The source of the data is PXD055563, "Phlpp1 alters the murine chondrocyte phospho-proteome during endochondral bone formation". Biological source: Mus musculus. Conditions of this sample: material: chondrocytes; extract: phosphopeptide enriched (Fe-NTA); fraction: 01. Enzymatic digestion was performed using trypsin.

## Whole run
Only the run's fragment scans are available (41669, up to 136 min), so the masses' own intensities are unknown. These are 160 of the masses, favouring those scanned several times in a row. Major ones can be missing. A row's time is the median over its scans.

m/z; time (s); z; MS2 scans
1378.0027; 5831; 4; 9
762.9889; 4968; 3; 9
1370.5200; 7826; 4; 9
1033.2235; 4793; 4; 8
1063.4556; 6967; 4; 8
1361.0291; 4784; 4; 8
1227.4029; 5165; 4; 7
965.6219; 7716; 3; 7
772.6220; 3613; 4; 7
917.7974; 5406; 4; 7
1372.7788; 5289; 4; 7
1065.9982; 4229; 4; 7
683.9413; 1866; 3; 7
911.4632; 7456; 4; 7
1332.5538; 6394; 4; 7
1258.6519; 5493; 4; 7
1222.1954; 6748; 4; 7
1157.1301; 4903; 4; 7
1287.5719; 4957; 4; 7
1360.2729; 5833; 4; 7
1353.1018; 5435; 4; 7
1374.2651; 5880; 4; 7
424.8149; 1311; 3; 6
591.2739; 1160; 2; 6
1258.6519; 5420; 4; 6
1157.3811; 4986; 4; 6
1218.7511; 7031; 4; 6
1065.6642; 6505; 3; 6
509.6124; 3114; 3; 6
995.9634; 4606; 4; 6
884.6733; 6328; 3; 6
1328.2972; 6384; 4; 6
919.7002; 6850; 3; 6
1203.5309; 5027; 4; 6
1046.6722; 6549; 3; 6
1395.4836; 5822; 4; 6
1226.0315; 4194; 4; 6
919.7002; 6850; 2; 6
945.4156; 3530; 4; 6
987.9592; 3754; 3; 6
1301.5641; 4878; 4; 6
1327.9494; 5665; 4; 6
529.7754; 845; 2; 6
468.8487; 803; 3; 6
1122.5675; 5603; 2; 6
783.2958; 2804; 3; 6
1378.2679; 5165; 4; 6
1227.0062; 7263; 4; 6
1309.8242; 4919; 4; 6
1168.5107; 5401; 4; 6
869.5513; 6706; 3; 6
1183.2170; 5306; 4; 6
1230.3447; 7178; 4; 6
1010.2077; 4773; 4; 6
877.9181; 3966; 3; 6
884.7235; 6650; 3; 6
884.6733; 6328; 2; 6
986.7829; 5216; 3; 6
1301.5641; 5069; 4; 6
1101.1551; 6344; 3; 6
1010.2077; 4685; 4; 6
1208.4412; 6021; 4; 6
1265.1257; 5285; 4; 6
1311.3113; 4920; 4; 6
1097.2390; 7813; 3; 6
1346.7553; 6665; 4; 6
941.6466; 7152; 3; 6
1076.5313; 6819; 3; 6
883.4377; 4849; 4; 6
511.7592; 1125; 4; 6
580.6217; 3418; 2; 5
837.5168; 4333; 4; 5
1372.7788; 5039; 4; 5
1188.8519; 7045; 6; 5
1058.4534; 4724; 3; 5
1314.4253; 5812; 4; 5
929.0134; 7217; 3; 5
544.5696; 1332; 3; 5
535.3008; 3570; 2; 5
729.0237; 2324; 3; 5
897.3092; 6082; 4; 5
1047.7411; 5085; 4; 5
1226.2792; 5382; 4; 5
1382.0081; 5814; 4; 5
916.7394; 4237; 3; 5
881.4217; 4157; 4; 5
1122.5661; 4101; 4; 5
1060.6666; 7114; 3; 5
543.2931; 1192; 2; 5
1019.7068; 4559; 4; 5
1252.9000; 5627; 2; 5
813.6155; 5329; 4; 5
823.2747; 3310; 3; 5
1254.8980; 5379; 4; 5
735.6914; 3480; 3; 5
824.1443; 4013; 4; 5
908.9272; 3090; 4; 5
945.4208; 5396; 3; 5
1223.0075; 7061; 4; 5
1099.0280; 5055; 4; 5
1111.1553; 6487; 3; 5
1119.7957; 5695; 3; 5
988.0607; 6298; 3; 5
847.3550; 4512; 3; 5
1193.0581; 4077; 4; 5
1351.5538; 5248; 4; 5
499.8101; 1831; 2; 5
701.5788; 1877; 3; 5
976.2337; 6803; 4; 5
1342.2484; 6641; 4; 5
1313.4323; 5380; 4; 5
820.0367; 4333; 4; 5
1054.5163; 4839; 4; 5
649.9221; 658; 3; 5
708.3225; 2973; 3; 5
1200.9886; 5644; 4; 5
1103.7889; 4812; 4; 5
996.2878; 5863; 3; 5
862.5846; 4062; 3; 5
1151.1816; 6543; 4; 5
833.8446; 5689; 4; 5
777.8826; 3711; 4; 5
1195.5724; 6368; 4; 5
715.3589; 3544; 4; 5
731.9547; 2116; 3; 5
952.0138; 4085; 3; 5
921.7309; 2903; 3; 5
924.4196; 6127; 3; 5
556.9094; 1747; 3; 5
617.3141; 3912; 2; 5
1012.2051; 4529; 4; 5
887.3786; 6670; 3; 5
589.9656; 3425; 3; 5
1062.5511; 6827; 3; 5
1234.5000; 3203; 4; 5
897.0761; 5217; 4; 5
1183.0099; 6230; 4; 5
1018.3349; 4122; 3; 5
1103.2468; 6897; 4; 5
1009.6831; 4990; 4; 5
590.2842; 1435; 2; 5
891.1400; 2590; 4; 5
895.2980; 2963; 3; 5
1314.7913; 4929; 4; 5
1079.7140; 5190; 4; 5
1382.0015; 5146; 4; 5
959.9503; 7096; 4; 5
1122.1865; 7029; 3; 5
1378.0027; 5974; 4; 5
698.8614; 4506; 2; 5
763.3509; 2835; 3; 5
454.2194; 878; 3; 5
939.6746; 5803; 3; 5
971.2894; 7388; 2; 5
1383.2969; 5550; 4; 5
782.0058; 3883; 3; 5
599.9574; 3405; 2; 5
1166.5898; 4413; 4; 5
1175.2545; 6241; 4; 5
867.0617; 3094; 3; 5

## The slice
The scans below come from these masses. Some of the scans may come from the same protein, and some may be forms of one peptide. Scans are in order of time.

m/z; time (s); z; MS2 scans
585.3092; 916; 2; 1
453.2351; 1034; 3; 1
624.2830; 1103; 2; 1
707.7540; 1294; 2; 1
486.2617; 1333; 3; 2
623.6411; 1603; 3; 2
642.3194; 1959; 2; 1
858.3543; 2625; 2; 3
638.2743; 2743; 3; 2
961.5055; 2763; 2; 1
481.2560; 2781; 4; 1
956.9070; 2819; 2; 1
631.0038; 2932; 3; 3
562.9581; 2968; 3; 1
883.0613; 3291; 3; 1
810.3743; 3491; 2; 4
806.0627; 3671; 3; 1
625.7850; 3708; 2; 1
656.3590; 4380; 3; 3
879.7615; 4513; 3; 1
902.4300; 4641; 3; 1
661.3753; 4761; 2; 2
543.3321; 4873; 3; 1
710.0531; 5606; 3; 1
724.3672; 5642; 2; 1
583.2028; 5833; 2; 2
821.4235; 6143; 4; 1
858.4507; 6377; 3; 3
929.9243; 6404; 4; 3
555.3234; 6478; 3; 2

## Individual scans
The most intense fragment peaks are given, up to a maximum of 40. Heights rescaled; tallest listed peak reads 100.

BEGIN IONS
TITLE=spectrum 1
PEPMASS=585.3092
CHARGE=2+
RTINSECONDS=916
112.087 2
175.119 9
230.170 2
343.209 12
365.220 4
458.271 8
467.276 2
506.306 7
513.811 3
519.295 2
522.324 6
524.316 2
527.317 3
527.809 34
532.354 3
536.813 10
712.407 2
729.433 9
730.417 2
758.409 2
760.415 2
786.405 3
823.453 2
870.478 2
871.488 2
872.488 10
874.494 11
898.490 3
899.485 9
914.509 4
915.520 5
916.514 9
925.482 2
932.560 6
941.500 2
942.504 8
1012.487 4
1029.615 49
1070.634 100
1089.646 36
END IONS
Proposed peptide: (tmtpro)-ARQS(ph)PAR
Confidence in the match: good, 90%
Runners-up: -
Peak labels: 175.12 = y1 +R, 343.21 = y3 +PA, 532.35 = b2 +(tmtpro)-AR, 729.43 = b4-H3PO4, 365.22 = b4-H3PO4²⁺, 112.09 = immonium R-NH3

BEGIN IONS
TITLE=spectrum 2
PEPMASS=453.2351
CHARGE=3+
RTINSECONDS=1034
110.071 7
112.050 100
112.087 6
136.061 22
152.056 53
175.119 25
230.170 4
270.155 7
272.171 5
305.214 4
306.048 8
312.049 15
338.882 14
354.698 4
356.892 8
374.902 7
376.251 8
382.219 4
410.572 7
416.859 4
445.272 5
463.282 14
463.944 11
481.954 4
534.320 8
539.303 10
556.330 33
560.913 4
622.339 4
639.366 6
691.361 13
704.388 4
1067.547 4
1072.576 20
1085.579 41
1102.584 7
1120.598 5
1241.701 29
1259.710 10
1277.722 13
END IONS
Proposed peptide: (tmtpro)-ASAST(ph)PQRR
Confidence in the match: good, 90%
Runners-up: (tmtpro)-ASAS(ph)TPQRR [speculative, 10%]
Peak labels, taking the likeliest candidate: 175.12 = y1 +R, 556.33 = y4 +PQR, 376.25 = b1 +(tmtpro)-A, 463.28 = b2 +S, 534.32 = b3 +A, 539.30 = y4-NH3, 270.16 = y4-NH3²⁺, 639.37 = y5-H3PO4, 445.27 = b2-H2O, 704.39 = b5-H3PO4, 382.22 = int PQR, 112.09 = immonium R-NH3, 305.21 = whole tag

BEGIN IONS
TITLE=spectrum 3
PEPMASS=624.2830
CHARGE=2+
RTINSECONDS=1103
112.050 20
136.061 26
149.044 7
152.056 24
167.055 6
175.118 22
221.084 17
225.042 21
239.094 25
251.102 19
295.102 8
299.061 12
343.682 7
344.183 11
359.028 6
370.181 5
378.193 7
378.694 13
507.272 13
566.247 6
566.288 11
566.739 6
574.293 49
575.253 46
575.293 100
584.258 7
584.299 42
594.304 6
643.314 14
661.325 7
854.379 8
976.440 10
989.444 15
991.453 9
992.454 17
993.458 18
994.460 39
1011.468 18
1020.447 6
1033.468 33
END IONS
Proposed peptide: (tmtpro)-SDS(ph)PSSQR
Confidence in the match: fair, 65%
Runners-up: (tmtpro)-SDSPS(ph)SQR [speculative, 15%]; (tmtpro)-SDSPSS(ph)QR [speculative, 10%]
Peak labels, taking the likeliest candidate: 175.12 = y1 +R, 574.29 = y5, 507.27 = b2 +(tmtpro)-SD, 643.31 = y6-H3PO4, 575.29 = parent-H3PO4²⁺

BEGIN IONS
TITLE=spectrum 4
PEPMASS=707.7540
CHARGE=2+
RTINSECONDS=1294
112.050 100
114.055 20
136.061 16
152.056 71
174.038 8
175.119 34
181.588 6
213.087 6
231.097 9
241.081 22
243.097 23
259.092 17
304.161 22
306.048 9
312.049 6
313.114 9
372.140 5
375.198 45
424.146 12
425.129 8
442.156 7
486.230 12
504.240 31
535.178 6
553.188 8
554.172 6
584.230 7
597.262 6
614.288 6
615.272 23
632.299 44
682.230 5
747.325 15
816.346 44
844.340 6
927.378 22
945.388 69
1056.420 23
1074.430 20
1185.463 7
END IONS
Proposed peptide: (ac)-AEEES(ph)DQEAER
Confidence in the match: firm, 99%
Runners-up: -
Peak labels: 175.12 = y1 +R, 304.16 = y2 +E, 375.20 = y3 +A, 504.24 = y4 +E, 632.30 = y5 +Q, 747.33 = y6 +D, 114.06 = b1 +(ac)-A, 243.10 = b2 +E, 372.14 = b3 +E, 486.23 = y4-H2O, 614.29 = y5-H2O, 615.27 = y5-NH3, 816.35 = y7-H3PO4, 945.39 = y8-H3PO4, 1074.43 = y9-H3PO4, 231.10 = int EE-CO, 241.08 = int EE-H2O, 259.09 = int EE

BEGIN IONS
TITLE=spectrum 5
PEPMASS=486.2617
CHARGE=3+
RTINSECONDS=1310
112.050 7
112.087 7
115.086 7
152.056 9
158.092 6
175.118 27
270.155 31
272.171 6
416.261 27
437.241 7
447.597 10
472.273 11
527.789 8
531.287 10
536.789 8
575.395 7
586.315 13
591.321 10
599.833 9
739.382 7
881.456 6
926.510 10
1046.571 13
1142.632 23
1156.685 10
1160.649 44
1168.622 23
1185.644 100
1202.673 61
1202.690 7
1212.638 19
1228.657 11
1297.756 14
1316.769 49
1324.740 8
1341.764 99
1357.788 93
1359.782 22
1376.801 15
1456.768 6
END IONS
Proposed peptide: (tmtpro)-RAAS(ph)RDQLR
Confidence in the match: good, 90%
Runners-up: -
Peak labels: 175.12 = y1 +R, 416.26 = y3 +QL, 531.29 = y4 +D, 158.09 = y1-NH3, 472.27 = b6-H3PO4²⁺, 575.40 = a3, 1456.77 = parent, 112.09 = immonium R-NH3

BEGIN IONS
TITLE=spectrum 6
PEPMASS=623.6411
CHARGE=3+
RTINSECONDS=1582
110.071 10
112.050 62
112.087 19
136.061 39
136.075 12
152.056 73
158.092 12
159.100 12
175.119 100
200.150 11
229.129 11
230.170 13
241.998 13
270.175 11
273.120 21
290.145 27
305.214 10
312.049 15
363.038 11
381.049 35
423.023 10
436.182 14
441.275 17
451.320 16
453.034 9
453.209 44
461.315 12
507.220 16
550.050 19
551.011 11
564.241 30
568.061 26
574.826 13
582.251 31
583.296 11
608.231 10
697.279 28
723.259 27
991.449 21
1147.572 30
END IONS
Proposed peptide: unidentified

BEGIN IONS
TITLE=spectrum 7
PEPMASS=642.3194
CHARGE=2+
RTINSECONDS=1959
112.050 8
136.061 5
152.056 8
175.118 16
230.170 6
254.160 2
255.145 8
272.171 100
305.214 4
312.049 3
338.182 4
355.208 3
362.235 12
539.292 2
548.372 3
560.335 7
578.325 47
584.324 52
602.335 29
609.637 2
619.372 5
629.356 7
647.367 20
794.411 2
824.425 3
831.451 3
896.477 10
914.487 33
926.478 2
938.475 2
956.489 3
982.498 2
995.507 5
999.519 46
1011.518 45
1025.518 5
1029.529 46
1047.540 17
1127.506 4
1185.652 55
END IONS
Proposed peptide: (tmtpro)-GPTSPST(ph)PR
Confidence in the match: firm, 99%
Runners-up: -
Peak labels: 175.12 = y1 +R, 272.17 = y2 +P, 362.24 = b1 +(tmtpro)-G, 560.34 = b3 +PT, 647.37 = b4 +S, 831.45 = b6 +PS, 254.16 = y2-H2O, 255.15 = y2-NH3, 355.21 = y3-H3PO4, 539.29 = y5-H3PO4, 824.43 = y8-H3PO4, 629.36 = b4-H2O, 914.49 = b7-H3PO4, 619.37 = a4, 305.21 = whole tag

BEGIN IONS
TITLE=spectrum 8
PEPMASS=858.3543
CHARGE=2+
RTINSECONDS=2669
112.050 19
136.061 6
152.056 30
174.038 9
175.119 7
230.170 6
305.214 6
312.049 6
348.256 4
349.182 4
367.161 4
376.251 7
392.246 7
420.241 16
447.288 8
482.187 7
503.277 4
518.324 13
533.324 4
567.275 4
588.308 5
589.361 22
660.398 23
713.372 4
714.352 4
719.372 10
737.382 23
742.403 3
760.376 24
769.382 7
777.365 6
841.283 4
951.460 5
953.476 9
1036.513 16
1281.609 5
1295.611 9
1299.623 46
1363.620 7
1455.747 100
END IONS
Proposed peptide: (tmtpro)-DM(ox)PAAGS(ph)LGS(ph)SSR
Confidence in the match: fair, 75%
Runners-up: (tmtpro)-DM(ox)PAAGS(ph)LGSS(ph)SR [speculative, 5%]; (tmtpro)-DM(ox)PAAGS(ph)LGSSS(ph)R [speculative, 5%]
Peak labels, taking the likeliest candidate: 175.12 = y1 +R, 349.18 = y3 +SS, 420.24 = b1 +(tmtpro)-D, 567.28 = b2 +M(ox), 588.31 = y6-H3PO4, 503.28 = b2-CH4SO, 742.40 = b5-CH4SO, 392.25 = a1, 305.21 = whole tag

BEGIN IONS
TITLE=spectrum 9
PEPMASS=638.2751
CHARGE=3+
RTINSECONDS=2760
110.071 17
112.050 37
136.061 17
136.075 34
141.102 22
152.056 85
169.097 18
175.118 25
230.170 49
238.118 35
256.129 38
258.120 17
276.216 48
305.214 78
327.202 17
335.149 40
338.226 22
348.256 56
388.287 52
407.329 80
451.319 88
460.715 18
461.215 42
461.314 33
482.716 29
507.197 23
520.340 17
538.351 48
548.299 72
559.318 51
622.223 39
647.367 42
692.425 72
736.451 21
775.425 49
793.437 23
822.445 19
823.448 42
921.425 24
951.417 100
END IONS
Proposed peptide: (tmtpro)-ENVQY(ph)SSVN(deam)GDC(cam)R
Confidence in the match: tentative, 60%
Runners-up: another sequence or form [tentative, 40%]
Peak labels: 175.12 = y1 +R, 335.15 = y2 +C(cam), 507.20 = y4 +GD, 622.22 = y5 +N(deam), 548.30 = b2 +(tmtpro)-EN, 647.37 = b3 +V, 775.43 = b4 +Q, 136.08 = immonium Y, 305.21 = whole tag

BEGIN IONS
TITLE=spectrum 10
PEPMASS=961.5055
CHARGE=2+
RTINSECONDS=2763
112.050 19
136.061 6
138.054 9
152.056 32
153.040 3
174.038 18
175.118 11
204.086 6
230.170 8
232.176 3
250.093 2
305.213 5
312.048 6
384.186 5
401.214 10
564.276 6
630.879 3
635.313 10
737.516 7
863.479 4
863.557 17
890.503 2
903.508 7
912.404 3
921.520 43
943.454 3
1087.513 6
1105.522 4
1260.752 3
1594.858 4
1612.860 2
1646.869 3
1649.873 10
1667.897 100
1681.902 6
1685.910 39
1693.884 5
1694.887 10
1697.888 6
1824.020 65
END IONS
Proposed peptide: (tmtpro)-K(tmtpro)GS(ph)PTQAYPER
Confidence in the match: good, 85%
Runners-up: (tmtpro)-K(tmtpro)GSPT(ph)QAYPER [speculative, 10%]
Peak labels, taking the likeliest candidate: 175.12 = y1 +R, 401.21 = y3 +PE, 564.28 = y4 +Y, 635.31 = y5 +A, 737.52 = b1 +(tmtpro)-K(tmtpro), 384.19 = y3-NH3, 943.45 = y8-H2O, 1087.51 = y10-H3PO4, 863.56 = b3-H3PO4, 1260.75 = b7-H3PO4, 630.88 = b7-H3PO4²⁺, 305.21 = whole tag

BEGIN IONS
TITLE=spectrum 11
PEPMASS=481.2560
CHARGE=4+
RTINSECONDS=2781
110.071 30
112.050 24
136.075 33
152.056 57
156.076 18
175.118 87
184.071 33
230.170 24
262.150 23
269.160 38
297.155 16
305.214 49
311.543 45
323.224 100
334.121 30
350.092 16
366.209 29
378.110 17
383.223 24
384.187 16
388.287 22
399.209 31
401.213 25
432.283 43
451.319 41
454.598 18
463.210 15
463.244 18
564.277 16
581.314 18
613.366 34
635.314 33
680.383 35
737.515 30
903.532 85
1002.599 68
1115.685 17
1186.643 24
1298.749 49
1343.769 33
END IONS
Same neutral mass as scan 10, at another charge and at about the same time. The peaks in common include scan 10's b1, y1, y3, y4 and y5.
Proposed peptide: (tmtpro)-K(tmtpro)GS(ph)PTQAYPER
Confidence in the match: firm, 99%
Runners-up: -
Peak labels: 175.12 = y1 +R, 401.21 = y3 +PE, 564.28 = y4 +Y, 635.31 = y5 +A, 737.52 = b1 +(tmtpro)-K(tmtpro), 384.19 = y3-NH3, 432.28 = b3-H3PO4²⁺, 136.08 = immonium Y, 305.21 = whole tag

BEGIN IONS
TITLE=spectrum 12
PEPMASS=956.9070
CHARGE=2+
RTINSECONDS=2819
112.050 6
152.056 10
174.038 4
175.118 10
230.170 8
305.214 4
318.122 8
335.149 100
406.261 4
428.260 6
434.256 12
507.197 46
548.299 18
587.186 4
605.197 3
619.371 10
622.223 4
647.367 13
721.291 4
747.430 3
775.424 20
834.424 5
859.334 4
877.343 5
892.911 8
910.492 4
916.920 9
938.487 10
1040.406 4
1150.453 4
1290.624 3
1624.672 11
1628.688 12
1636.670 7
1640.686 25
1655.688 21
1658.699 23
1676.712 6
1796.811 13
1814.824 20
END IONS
Proposed peptide: (tmtpro)-ENVQYSS(ph)VN(deam)GDC(cam)R
Confidence in the match: fair, 80%
Runners-up: another sequence or form [speculative, 20%]
Peak labels: 175.12 = y1 +R, 335.15 = y2 +C(cam), 507.20 = y4 +GD, 622.22 = y5 +N(deam), 721.29 = y6 +V, 434.26 = b1 +(tmtpro)-E, 548.30 = b2 +N, 647.37 = b3 +V, 775.42 = b4 +Q, 938.49 = b5 +Y, 318.12 = y2-NH3, 605.20 = y5-NH3, 877.34 = y8-H3PO4, 1040.41 = y9-H3PO4, 406.26 = a1, 619.37 = a3, 747.43 = a4, 910.49 = a5, 305.21 = whole tag

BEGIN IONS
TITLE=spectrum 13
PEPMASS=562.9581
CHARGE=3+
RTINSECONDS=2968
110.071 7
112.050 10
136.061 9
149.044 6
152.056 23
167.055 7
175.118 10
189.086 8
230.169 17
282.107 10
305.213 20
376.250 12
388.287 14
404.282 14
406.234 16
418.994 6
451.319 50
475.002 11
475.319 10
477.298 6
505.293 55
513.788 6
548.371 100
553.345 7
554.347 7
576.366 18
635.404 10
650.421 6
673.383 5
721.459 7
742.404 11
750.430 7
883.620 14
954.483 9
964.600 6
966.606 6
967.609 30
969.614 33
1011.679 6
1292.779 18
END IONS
Proposed peptide: (tmtpro)-AEPAS(ph)PDSPK(tmtpro)
Confidence in the match: firm, 99%
Runners-up: -
Peak labels: 451.32 = y1 +K(tmtpro), 548.37 = y2 +P, 635.40 = y3 +S, 750.43 = y4 +D, 376.25 = b1 +(tmtpro)-A, 505.29 = b2 +E, 673.38 = b4 +PA, 742.40 = b5-H3PO4, 954.48 = b7-H3PO4, 477.30 = a2, 305.21 = whole tag

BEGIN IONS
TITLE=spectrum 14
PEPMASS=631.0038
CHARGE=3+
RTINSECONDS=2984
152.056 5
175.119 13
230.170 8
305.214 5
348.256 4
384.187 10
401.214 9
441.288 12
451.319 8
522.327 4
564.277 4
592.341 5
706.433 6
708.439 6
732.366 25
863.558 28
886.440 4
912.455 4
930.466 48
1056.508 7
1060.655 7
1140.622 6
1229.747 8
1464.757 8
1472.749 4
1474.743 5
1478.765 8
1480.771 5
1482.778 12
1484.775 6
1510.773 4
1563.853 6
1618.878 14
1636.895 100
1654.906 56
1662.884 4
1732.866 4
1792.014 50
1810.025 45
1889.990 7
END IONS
Proposed peptide: (tmtpro)-K(tmtpro)GS(ph)PTPAYPER
Confidence in the match: good, 85%
Runners-up: (tmtpro)-K(tmtpro)GSPT(ph)PAYPER [speculative, 10%]
Peak labels, taking the likeliest candidate: 175.12 = y1 +R, 401.21 = y3 +PE, 564.28 = y4 +Y, 732.37 = y6 +PA, 930.47 = y8 +PT, 384.19 = y3-NH3, 912.46 = y8-H2O, 1056.51 = y10-H3PO4, 863.56 = b3-H3PO4, 1229.75 = b7-H3PO4, 305.21 = whole tag

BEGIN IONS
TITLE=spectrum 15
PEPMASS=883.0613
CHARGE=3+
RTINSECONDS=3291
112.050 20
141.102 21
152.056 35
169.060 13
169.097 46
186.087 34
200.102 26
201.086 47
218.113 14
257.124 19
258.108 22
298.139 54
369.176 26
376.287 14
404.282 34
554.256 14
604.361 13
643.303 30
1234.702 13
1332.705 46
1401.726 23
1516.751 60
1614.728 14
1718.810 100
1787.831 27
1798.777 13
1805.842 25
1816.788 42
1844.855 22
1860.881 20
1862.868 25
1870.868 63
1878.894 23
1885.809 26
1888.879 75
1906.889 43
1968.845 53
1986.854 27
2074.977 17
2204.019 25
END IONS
Proposed peptide: (tmtpro)-VAEGT(ph)VERADSDSDSTPAEAGQA
Confidence in the match: tentative, 45%
Runners-up: (tmtpro)-VAEGTVERADS(ph)DSDSTPAEAGQA [tentative, 40%]; another sequence or form [speculative, 15%]
Peak labels, taking the likeliest candidate: 218.11 = y2 +QA, 643.30 = y7, 404.28 = b1 +(tmtpro)-V, 604.36 = b3 +AE, 1614.73 = b12, 1816.79 = b14 +SD, 200.10 = y2-H2O, 201.09 = y2-NH3, 257.12 = y3-H2O, 258.11 = y3-NH3, 1401.73 = b11-H3PO4, 1516.75 = b12-H3PO4, 1718.81 = b14-H3PO4, 1798.78 = b14-H2O, 1805.84 = b15-H3PO4, 1885.81 = b15-H2O, 1906.89 = b16-H3PO4, 1986.85 = b16-H2O, 2074.98 = b18-H3PO4, 2204.02 = b19-H3PO4, 376.29 = a1, 141.10 = int PA-CO, 169.10 = int PA, 186.09 = int GQ, 298.14 = int PAE, 369.18 = int PAEA, 554.26 = int PAEAGQ

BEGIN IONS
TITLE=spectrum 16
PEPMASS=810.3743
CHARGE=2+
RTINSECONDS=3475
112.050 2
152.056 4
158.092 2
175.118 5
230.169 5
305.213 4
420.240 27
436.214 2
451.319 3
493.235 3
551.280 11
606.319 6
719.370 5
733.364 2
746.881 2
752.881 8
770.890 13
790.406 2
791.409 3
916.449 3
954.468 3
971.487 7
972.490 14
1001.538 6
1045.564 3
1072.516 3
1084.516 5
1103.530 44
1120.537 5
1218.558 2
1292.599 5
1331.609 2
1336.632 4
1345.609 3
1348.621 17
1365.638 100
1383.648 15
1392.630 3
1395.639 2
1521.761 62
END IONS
Proposed peptide: (tmtpro)-DMPAAGS(ph)LGSSSR
Confidence in the match: firm, 99%
Runners-up: -
Peak labels: 175.12 = y1 +R, 436.21 = y4 +SSS, 493.24 = y5 +G, 606.32 = y6 +L, 420.24 = b1 +(tmtpro)-D, 551.28 = b2 +M, 719.37 = b4 +PA, 790.41 = b5 +A, 158.09 = y1-NH3, 971.49 = y11-H3PO4, 916.45 = b7-H3PO4, 305.21 = whole tag

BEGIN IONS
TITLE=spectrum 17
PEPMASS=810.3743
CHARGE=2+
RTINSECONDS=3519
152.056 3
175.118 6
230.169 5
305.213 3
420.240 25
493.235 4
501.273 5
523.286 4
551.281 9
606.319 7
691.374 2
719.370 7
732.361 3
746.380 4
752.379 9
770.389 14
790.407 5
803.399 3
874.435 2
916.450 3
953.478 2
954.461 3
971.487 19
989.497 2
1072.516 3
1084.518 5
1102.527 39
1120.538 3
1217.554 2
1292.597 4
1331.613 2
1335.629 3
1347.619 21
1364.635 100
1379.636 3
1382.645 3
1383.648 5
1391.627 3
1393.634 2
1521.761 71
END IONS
The same precursor as scan 16. The peaks in common include scan 16's b1, b2, b4, b5, y1, y5 and y6.
Proposed peptide: (tmtpro)-DMPAAGS(ph)LGSSSR
Confidence in the match: firm, 99%
Runners-up: -
Peak labels: 175.12 = y1 +R, 493.24 = y5, 606.32 = y6 +L, 420.24 = b1 +(tmtpro)-D, 551.28 = b2 +M, 719.37 = b4 +PA, 790.41 = b5 +A, 732.36 = y8-H3PO4, 803.40 = y9-H3PO4, 874.44 = y10-H3PO4, 971.49 = y11-H3PO4, 1102.53 = y12-H3PO4, 916.45 = b7-H3PO4, 523.29 = a2, 691.37 = a4, 305.21 = whole tag

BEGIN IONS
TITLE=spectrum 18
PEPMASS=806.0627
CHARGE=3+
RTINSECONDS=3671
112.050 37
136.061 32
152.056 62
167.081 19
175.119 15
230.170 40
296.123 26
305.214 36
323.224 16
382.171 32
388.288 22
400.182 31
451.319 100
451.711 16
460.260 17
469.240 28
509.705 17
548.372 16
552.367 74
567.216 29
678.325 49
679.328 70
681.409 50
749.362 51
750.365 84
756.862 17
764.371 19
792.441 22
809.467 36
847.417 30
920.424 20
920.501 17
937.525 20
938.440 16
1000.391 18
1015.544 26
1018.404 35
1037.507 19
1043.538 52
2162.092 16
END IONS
Proposed peptide: (tmtpro)-STDS(ph)SSSVSGSLQQETK(tmtpro)
Confidence in the match: speculative, 35%
Runners-up: (tmtpro)-STDSS(ph)SSVSGSLQQETK(tmtpro) [speculative, 25%]; (tmtpro)-ST(ph)DSSSSVSGSLQQETK(tmtpro) [speculative, 15%]; (tmtpro)-S(ph)TDSSSSVSGSLQQETK(tmtpro) [speculative, 15%]
Peak labels, taking the likeliest candidate: 451.32 = y1 +K(tmtpro), 552.37 = y2 +T, 681.41 = y3 +E, 809.47 = y4 +Q, 937.53 = y5 +Q, 792.44 = y4-NH3, 920.50 = y5-NH3, 460.26 = y5-H2O²⁺, 764.37 = b5-H3PO4, 938.44 = b7-H3PO4, 1018.40 = b7-H2O, 1037.51 = b8-H3PO4, 305.21 = whole tag

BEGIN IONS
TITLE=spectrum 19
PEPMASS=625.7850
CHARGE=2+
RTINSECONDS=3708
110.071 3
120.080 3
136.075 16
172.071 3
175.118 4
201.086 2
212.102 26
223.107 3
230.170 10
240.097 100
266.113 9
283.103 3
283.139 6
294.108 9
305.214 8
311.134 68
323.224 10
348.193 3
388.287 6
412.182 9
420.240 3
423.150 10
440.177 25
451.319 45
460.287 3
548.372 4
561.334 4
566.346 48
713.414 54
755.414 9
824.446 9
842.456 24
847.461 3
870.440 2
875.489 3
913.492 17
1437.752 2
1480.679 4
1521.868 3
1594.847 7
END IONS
Proposed peptide: (ac)-S(ph)QAEFDK(tmtpro)
Confidence in the match: firm, 99%
Runners-up: -
Peak labels: 451.32 = y1 +K(tmtpro), 566.35 = y2 +D, 713.41 = y3 +F, 842.46 = y4 +E, 913.49 = y5 +A, 824.45 = y4-H2O, 240.10 = b2-H3PO4, 311.13 = b3-H3PO4, 440.18 = b4-H3PO4, 201.09 = int AE, 120.08 = immonium F, 305.21 = whole tag

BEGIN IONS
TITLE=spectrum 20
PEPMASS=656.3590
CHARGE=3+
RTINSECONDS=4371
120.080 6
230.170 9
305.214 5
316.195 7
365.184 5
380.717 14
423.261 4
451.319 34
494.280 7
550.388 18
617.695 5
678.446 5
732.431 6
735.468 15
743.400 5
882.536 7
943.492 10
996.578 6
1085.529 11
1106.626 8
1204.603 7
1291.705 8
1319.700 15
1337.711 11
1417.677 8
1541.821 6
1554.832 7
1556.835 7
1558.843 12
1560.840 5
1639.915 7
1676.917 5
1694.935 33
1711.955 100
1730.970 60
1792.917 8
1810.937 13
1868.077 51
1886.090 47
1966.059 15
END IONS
Proposed peptide: (tmtpro)-TRS(ph)EINFGQVK(tmtpro)
Confidence in the match: fair, 75%
Runners-up: (tmtpro)-T(ph)RSEINFGQVK(tmtpro) [speculative, 20%]
Peak labels, taking the likeliest candidate: 451.32 = y1 +K(tmtpro), 550.39 = y2 +V, 678.45 = y3 +Q, 735.47 = y4 +G, 882.54 = y5 +F, 996.58 = y6 +N, 365.18 = b3²⁺ +(tmtpro)-TRS(ph), 1085.53 = b6 +EIN, 1417.68 = b9 +FGQ, 316.20 = b3-H3PO4²⁺, 380.72 = b4-H3PO4²⁺, 494.28 = b6-H3PO4²⁺, 1319.70 = b9-H3PO4, 120.08 = immonium F, 305.21 = whole tag

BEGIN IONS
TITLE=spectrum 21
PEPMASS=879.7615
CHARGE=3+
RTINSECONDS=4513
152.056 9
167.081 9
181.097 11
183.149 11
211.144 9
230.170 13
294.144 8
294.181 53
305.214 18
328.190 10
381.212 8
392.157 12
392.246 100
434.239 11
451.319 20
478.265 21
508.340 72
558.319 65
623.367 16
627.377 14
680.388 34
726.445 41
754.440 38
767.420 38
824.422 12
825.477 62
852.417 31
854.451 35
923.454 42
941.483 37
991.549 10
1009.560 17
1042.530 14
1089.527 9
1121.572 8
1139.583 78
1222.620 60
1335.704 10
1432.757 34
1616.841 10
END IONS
Proposed peptide: (tmtpro)-SPS(ph)PVAPSPLT(ph)PTSSSGDGK(tmtpro)
Confidence in the match: firm, 98%
Runners-up: -
Peak labels: 451.32 = y1 +K(tmtpro), 508.34 = y2 +G, 623.37 = y3 +D, 680.39 = y4 +G, 767.42 = y5 +S, 854.45 = y6 +S, 941.48 = y7 +S, 1042.53 = y8 +T, 1139.58 = y9 +P, 392.25 = b1 +(tmtpro)-S, 852.42 = b5, 923.45 = b6 +A, 1121.57 = y9-H2O, 1222.62 = y10-H3PO4, 1335.70 = y11-H3PO4, 1432.76 = y12-H3PO4, 1616.84 = y14-H3PO4, 558.32 = b3-H3PO4, 754.44 = b5-H3PO4, 825.48 = b6-H3PO4, 1009.56 = b8-H3PO4, 1089.53 = b8-H2O, 824.42 = a5, 183.15 = int PL-CO, 211.14 = int PL, 392.16 = int PLT(ph), 305.21 = whole tag

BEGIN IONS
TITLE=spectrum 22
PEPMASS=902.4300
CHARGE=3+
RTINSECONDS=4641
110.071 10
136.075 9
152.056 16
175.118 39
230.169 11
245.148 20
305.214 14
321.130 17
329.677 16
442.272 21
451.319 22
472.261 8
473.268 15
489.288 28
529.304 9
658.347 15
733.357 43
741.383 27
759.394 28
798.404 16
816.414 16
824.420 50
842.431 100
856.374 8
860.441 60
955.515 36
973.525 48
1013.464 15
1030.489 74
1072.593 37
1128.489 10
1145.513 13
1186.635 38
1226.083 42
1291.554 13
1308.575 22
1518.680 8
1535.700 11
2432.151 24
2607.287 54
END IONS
Proposed peptide: (tmtpro)-HSETTLVNIYDLS(ph)DEDTGRR
Confidence in the match: firm, 99%
Runners-up: -
Peak labels: 175.12 = y1 +R, 489.29 = y4 +TGR, 245.15 = y4²⁺, 733.36 = y6 +ED, 442.27 = b1 +(tmtpro)-H, 529.30 = b2 +S, 658.35 = b3 +E, 329.68 = b3²⁺, 759.39 = b4 +T, 860.44 = b5 +T, 973.53 = b6 +L, 1072.59 = b7 +V, 1186.64 = b8 +N, 472.26 = y4-NH3, 1030.49 = y9-H3PO4, 1145.51 = y10-H3PO4, 1308.58 = y11-H3PO4, 1535.70 = y13-H3PO4, 741.38 = b4-H2O, 842.43 = b5-H2O, 955.52 = b6-H2O, 110.07 = immonium H, 136.08 = immonium Y, 305.21 = whole tag

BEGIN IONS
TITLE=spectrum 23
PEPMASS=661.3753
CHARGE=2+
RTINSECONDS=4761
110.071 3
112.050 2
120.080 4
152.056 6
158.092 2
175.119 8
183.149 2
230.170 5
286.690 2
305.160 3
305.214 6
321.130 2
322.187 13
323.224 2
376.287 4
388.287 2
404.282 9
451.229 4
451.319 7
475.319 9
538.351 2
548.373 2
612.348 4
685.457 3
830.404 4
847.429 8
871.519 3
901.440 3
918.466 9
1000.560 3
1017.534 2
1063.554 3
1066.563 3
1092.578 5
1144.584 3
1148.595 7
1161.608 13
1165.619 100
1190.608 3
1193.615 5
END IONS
Proposed peptide: (tmtpro)-VAPLGEEFR
Confidence in the match: firm, 99%
Runners-up: -
Peak labels: 175.12 = y1 +R, 322.19 = y2 +F, 451.23 = y3 +E, 847.43 = y7, 918.47 = y8 +A, 404.28 = b1 +(tmtpro)-V, 475.32 = b2 +A, 685.46 = b4 +PL, 871.52 = b6 +GE, 1000.56 = b7 +E, 158.09 = y1-NH3, 305.16 = y2-NH3, 830.40 = y7-NH3, 901.44 = y8-NH3, 376.29 = a1, 120.08 = immonium F, 305.21 = whole tag

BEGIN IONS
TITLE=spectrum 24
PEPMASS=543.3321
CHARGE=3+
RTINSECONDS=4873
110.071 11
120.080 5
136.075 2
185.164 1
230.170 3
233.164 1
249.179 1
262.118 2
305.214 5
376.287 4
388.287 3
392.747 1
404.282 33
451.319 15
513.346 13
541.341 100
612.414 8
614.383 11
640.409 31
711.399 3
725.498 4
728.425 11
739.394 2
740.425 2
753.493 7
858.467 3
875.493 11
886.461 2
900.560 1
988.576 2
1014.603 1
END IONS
Proposed peptide: (tmtpro)-VHVIFNYK(tmtpro)
Confidence in the match: firm, 99%
Runners-up: -
Peak labels: 451.32 = y1 +K(tmtpro), 614.38 = y2 +Y, 728.43 = y3 +N, 875.49 = y4 +F, 988.58 = y5 +I, 404.28 = b1 +(tmtpro)-V, 541.34 = b2 +H, 640.41 = b3 +V, 753.49 = b4 +I, 900.56 = b5 +F, 1014.60 = b6 +N, 711.40 = y3-NH3, 858.47 = y4-NH3, 376.29 = a1, 513.35 = a2, 612.41 = a3, 725.50 = a4, 262.12 = int FN, 110.07 = immonium H, 120.08 = immonium F, 136.08 = immonium Y, 305.21 = whole tag

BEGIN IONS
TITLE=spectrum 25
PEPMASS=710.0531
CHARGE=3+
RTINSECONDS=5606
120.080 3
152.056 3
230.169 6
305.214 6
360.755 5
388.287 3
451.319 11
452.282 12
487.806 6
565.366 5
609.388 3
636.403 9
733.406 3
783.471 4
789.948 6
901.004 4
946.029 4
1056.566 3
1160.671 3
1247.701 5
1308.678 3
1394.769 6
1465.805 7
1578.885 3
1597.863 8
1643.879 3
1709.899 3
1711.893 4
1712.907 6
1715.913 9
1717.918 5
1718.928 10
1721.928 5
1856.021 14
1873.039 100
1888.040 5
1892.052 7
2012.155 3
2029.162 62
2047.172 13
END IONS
Proposed peptide: (tmtpro)-FIAFSGEGQS(ph)LRK(tmtpro)
Confidence in the match: firm, 99%
Runners-up: -
Peak labels: 451.32 = y1 +K(tmtpro), 360.76 = y3²⁺ +LR, 452.28 = b1 +(tmtpro)-F, 565.37 = b2 +I, 636.40 = b3 +A, 783.47 = b4 +F, 1056.57 = b7 +SGE, 487.81 = y6-H3PO4²⁺, 1160.67 = y8-H3PO4, 1247.70 = y9-H3PO4, 1394.77 = y10-H3PO4, 1465.81 = y11-H3PO4, 733.41 = y11-H3PO4²⁺, 1578.89 = y12-H3PO4, 789.95 = y12-H3PO4²⁺, 120.08 = immonium F, 305.21 = whole tag

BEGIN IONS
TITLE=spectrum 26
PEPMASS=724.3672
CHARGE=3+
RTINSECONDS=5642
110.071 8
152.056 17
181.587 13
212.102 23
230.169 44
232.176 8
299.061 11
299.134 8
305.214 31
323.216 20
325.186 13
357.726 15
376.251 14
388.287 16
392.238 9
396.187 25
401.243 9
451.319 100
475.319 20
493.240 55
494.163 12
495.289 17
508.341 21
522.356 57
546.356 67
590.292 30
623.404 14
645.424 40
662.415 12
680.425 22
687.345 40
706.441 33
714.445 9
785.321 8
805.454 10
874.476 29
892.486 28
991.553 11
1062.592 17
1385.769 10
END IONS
Proposed peptide: (tmtpro)-AVAVC(cam)SVAPNLPPPPPS(ph)N
Confidence in the match: firm, 99%
Runners-up: -
Peak labels: 494.16 = y4, 785.32 = y7 +PPP, 376.25 = b1 +(tmtpro)-A, 475.32 = b2 +V, 546.36 = b3 +A, 645.42 = b4 +V, 805.45 = b5 +C(cam), 892.49 = b6 +S, 991.55 = b7 +V, 1062.59 = b8 +A, 299.13 = y3-H3PO4, 396.19 = y4-H3PO4, 493.24 = y5-H3PO4, 590.29 = y6-H3PO4, 687.35 = y7-H3PO4, 874.48 = b6-H2O, 212.10 = int PN, 325.19 = int PNL, 305.21 = whole tag

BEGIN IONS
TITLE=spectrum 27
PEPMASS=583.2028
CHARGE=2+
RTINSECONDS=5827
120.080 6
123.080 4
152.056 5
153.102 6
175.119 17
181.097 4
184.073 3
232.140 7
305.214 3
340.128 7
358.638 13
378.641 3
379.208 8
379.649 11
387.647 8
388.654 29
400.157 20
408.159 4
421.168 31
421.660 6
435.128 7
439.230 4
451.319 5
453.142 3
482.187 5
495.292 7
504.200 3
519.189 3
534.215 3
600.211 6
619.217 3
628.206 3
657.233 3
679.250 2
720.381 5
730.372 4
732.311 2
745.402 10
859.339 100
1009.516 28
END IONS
Proposed peptide: unidentified

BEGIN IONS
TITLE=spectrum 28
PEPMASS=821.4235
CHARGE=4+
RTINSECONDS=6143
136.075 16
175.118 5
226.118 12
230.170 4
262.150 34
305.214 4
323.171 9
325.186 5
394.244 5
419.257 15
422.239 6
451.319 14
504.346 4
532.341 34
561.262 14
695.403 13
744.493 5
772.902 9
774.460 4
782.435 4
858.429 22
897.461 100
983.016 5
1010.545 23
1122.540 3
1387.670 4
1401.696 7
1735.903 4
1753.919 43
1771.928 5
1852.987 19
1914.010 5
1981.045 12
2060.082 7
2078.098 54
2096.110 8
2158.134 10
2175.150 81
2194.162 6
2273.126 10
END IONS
Proposed peptide: (tmtpro)-NIYSDIPPQVPVRPIS(ph)YTPSIPSDSR
Confidence in the match: tentative, 55%
Runners-up: (tmtpro)-NIYSDIPPQVPVRPISYT(ph)PSIPSDSR [tentative, 40%]
Peak labels, taking the likeliest candidate: 175.12 = y1 +R, 262.15 = y2 +S, 561.26 = y5 +PSD, 858.43 = y8 +PSI, 1122.54 = y10 +YT, 2273.13 = y20, 419.26 = b1 +(tmtpro)-N, 532.34 = b2 +I, 695.40 = b3 +Y, 782.44 = b4 +S, 897.46 = b5 +D, 1010.55 = b6 +I, 1401.70 = y13-H3PO4, 1753.92 = y16-H3PO4, 1852.99 = y17-H3PO4, 1981.05 = y18-H3PO4, 2078.10 = y19-H3PO4, 2175.15 = y20-H3PO4, 504.35 = a2, 226.12 = int PQ, 323.17 = int PPQ, 325.19 = int PQV, 422.24 = int PPQV, 136.08 = immonium Y, 305.21 = whole tag

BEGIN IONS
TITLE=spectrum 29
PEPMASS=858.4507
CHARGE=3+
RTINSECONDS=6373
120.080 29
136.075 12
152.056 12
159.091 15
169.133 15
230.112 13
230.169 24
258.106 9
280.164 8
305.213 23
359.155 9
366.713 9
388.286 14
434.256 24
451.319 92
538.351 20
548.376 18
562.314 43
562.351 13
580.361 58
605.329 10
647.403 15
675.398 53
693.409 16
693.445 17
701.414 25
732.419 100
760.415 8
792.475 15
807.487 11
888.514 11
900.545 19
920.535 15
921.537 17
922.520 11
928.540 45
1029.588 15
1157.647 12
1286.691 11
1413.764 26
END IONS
Proposed peptide: (tmtpro)-EQLGPVTQEFW(diox)DNLEK(tmtpro)
Confidence in the match: good, 90%
Runners-up: -
Peak labels: 451.32 = y1 +K(tmtpro), 580.36 = y2 +E, 693.45 = y3 +L, 807.49 = y4 +N, 922.52 = y5 +D, 434.26 = b1 +(tmtpro)-E, 562.31 = b2 +Q, 675.40 = b3 +L, 732.42 = b4 +G, 928.54 = b6 +PV, 1029.59 = b7 +T, 1157.65 = b8 +Q, 1286.69 = b9 +E, 562.35 = y2-H2O, 647.40 = a3, 900.55 = a6, 230.11 = int TQ, 258.11 = int QE, 359.16 = int TQE, 120.08 = immonium F, 159.09 = immonium W, 305.21 = whole tag

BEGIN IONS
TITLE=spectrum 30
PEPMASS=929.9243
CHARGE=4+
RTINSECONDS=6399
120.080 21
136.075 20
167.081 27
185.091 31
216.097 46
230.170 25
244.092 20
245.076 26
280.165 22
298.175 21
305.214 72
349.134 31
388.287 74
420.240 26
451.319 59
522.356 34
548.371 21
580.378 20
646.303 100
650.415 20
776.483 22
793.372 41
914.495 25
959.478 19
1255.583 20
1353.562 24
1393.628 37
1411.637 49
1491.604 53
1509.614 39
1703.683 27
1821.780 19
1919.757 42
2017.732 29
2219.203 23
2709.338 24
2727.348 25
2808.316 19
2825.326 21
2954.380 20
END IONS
Proposed peptide: (tmtpro)-DT(ph)YSDRSGSSS(ph)PDSEITELK(tmtpro)FPSISQD
Confidence in the match: speculative, 20%
Runners-up: (tmtpro)-DTYS(ph)DRSGSSS(ph)PDSEITELK(tmtpro)FPSISQD [speculative, 15%]; (tmtpro)-DTY(ph)SDRSGSSS(ph)PDSEITELK(tmtpro)FPSISQD [speculative, 5%]; (tmtpro)-DTYSDRS(ph)GSSS(ph)PDSEITELK(tmtpro)FPSISQD [speculative, 5%]; another sequence or form [tentative, 55%]
Peak labels, taking the likeliest candidate: 349.13 = y3 +SQD, 646.30 = y6 +PSI, 793.37 = y7 +F, 420.24 = b1 +(tmtpro)-D, 1353.56 = b9, 244.09 = y2-H2O, 245.08 = y2-NH3, 1255.58 = b9-H3PO4, 1509.61 = b11-H3PO4, 2017.73 = b15-H2O, 280.17 = int PSI-H2O, 298.18 = int PSI, 776.48 = int TELK(tmtpro), 120.08 = immonium F, 136.08 = immonium Y, 305.21 = whole tag

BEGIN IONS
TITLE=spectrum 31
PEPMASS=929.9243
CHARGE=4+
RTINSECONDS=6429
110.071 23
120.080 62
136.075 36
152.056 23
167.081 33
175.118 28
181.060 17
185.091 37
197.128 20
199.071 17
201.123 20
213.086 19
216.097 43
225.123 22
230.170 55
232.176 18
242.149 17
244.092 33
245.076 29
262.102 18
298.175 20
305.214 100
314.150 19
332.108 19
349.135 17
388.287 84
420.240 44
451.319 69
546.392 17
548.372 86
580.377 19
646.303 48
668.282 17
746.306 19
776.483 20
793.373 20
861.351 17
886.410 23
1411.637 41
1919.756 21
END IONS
Proposed peptide: (tmtpro)-DTYSDRS(ph)GS(ph)SSPDSEITELK(tmtpro)FPSISQD
Confidence in the match: speculative, 20%
Runners-up: (tmtpro)-DTYSDRSGSS(ph)S(ph)PDSEITELK(tmtpro)FPSISQD [speculative, 15%]; (tmtpro)-DTYSDRSGS(ph)SS(ph)PDSEITELK(tmtpro)FPSISQD [speculative, 15%]; (tmtpro)-DTYSDRS(ph)GSSS(ph)PDSEITELK(tmtpro)FPSISQD [speculative, 10%]; another sequence or form [tentative, 40%]
Peak labels, taking the likeliest candidate: 262.10 = y2 +QD, 349.14 = y3 +S, 646.30 = y6 +PSI, 793.37 = y7 +F, 420.24 = b1 +(tmtpro)-D, 886.41 = b5, 244.09 = y2-H2O, 245.08 = y2-NH3, 332.11 = y3-NH3, 668.28 = b9-H3PO4²⁺, 861.35 = b13-H3PO4²⁺, 298.18 = int PSI, 776.48 = int TELK(tmtpro), 120.08 = immonium F, 136.08 = immonium Y, 305.21 = whole tag

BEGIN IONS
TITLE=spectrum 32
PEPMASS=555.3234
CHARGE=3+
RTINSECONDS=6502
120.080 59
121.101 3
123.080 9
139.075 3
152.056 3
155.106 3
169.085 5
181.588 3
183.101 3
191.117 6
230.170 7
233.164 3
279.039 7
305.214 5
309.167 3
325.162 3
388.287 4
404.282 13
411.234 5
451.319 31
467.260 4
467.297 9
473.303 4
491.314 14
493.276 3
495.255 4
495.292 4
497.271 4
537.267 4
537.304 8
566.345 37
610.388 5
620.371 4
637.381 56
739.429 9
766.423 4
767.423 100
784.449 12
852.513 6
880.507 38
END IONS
Proposed peptide: (tmtpro)-VSFELFADK(tmtpro)
Confidence in the match: firm, 99%
Runners-up: -
Peak labels: 451.32 = y1 +K(tmtpro), 566.35 = y2 +D, 637.38 = y3 +A, 784.45 = y4 +F, 404.28 = b1 +(tmtpro)-V, 491.31 = b2 +S, 767.42 = b4 +FE, 880.51 = b5 +L, 473.30 = b2-H2O, 620.37 = b3-H2O, 610.39 = a3, 739.43 = a4, 852.51 = a5, 537.27 = int FELF, 120.08 = immonium F, 305.21 = whole tag

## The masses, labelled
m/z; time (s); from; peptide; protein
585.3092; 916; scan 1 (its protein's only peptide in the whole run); (tmtpro)-ARQS(ph)PAR; Nfatc2ip (rests on one peptide)
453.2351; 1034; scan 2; (tmtpro)-ASAST(ph)PQRR (site uncertain); Ror2
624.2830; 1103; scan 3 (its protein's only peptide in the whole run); (tmtpro)-SDS(ph)PSSQR (site uncertain); Slc9a1 (or a close relative) (rests on one peptide)
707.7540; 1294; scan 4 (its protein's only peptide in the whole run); (ac)-AEEES(ph)DQEAER; Znf654 (rests on one peptide)
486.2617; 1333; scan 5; (tmtpro)-RAAS(ph)RDQLR; Tjp2
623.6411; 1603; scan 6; unassigned; -
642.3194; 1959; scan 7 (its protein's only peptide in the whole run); (tmtpro)-GPTSPST(ph)PR; Npdc1 (rests on one peptide)
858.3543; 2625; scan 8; (tmtpro)-DM(ox)PAAGS(ph)LGS(ph)SSR (site uncertain); Fat1
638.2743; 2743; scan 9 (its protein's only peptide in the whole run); (tmtpro)-ENVQY(ph)SSVN(deam)GDC(cam)R (uncertain); Pvr, if the peptide is right (rests on one peptide)
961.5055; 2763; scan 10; (tmtpro)-K(tmtpro)GS(ph)PTQAYPER (site uncertain); Fam83h
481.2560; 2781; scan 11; (tmtpro)-K(tmtpro)GS(ph)PTQAYPER; Fam83h
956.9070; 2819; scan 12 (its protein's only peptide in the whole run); (tmtpro)-ENVQYSS(ph)VN(deam)GDC(cam)R (uncertain); Pvr, if the peptide is right (rests on one peptide)
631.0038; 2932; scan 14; (tmtpro)-K(tmtpro)GS(ph)PTPAYPER (site uncertain); Fam83h
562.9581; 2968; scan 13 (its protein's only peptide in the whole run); (tmtpro)-AEPAS(ph)PDSPK(tmtpro); Esrra (rests on one peptide)
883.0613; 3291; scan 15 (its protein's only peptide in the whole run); (tmtpro)-VAEGT(ph)VERADSDSDSTPAEAGQA (site uncertain); Zhx2 (rests on one peptide)
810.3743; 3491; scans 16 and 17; (tmtpro)-DMPAAGS(ph)LGSSSR; Fat1
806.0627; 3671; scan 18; (tmtpro)-STDS(ph)SSSVSGSLQQETK(tmtpro) (site uncertain); Caap1
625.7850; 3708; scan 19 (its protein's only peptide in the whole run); (ac)-S(ph)QAEFDK(tmtpro); Dbi (rests on one peptide)
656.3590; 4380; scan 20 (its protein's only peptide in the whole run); (tmtpro)-TRS(ph)EINFGQVK(tmtpro) (site uncertain); Map4k3 (rests on one peptide)
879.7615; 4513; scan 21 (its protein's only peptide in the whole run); (tmtpro)-SPS(ph)PVAPSPLT(ph)PTSSSGDGK(tmtpro); Gorab (rests on one peptide)
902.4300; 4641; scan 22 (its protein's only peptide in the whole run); (tmtpro)-HSETTLVNIYDLS(ph)DEDTGRR; Mindy4 (rests on one peptide)
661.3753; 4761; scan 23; (tmtpro)-VAPLGEEFR; APOA1 of Bos taurus, a contaminant
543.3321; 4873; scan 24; (tmtpro)-VHVIFNYK(tmtpro); Calr
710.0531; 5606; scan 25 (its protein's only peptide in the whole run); (tmtpro)-FIAFSGEGQS(ph)LRK(tmtpro); Ufd1 (rests on one peptide)
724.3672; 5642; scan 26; (tmtpro)-AVAVC(cam)SVAPNLPPPPPS(ph)N; Fat1
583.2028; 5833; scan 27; unassigned; -
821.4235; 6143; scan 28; (tmtpro)-NIYSDIPPQVPVRPIS(ph)YTPSIPSDSR (site uncertain); Fat1
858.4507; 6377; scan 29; (tmtpro)-EQLGPVTQEFW(diox)DNLEK(tmtpro); APOA1 of Bos taurus, a contaminant
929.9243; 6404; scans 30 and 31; (tmtpro)-DT(ph)YSDRSGSSS(ph)PDSEITELK(tmtpro)FPSISQD (only a guess); Ctps1, if the peptide is right
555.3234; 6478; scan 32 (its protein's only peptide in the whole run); (tmtpro)-VSFELFADK(tmtpro); Ppia (rests on one peptide)

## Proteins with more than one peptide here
- Scans 8, 16, 17, 26 and 28: 3 peptides of FAT atypical cadherin 1 (Fat1, A0A1L1SQU7). These scans cover residues 4265-4290, 4323-4340 and 4524-4536 of its 4645 residues.
- Scans 10, 11 and 14: 2 peptides of Protein FAM83H (Fam83h, Q148V8). These scans cover residues 869-879 and 902-912 of its 1209 residues.
- Scans 23 and 29: 2 peptides of Apolipoprotein A-I (APOA1, P15497, Bos taurus), a common contaminant. These scans cover residues 85-100 and 142-150 of its 265 residues.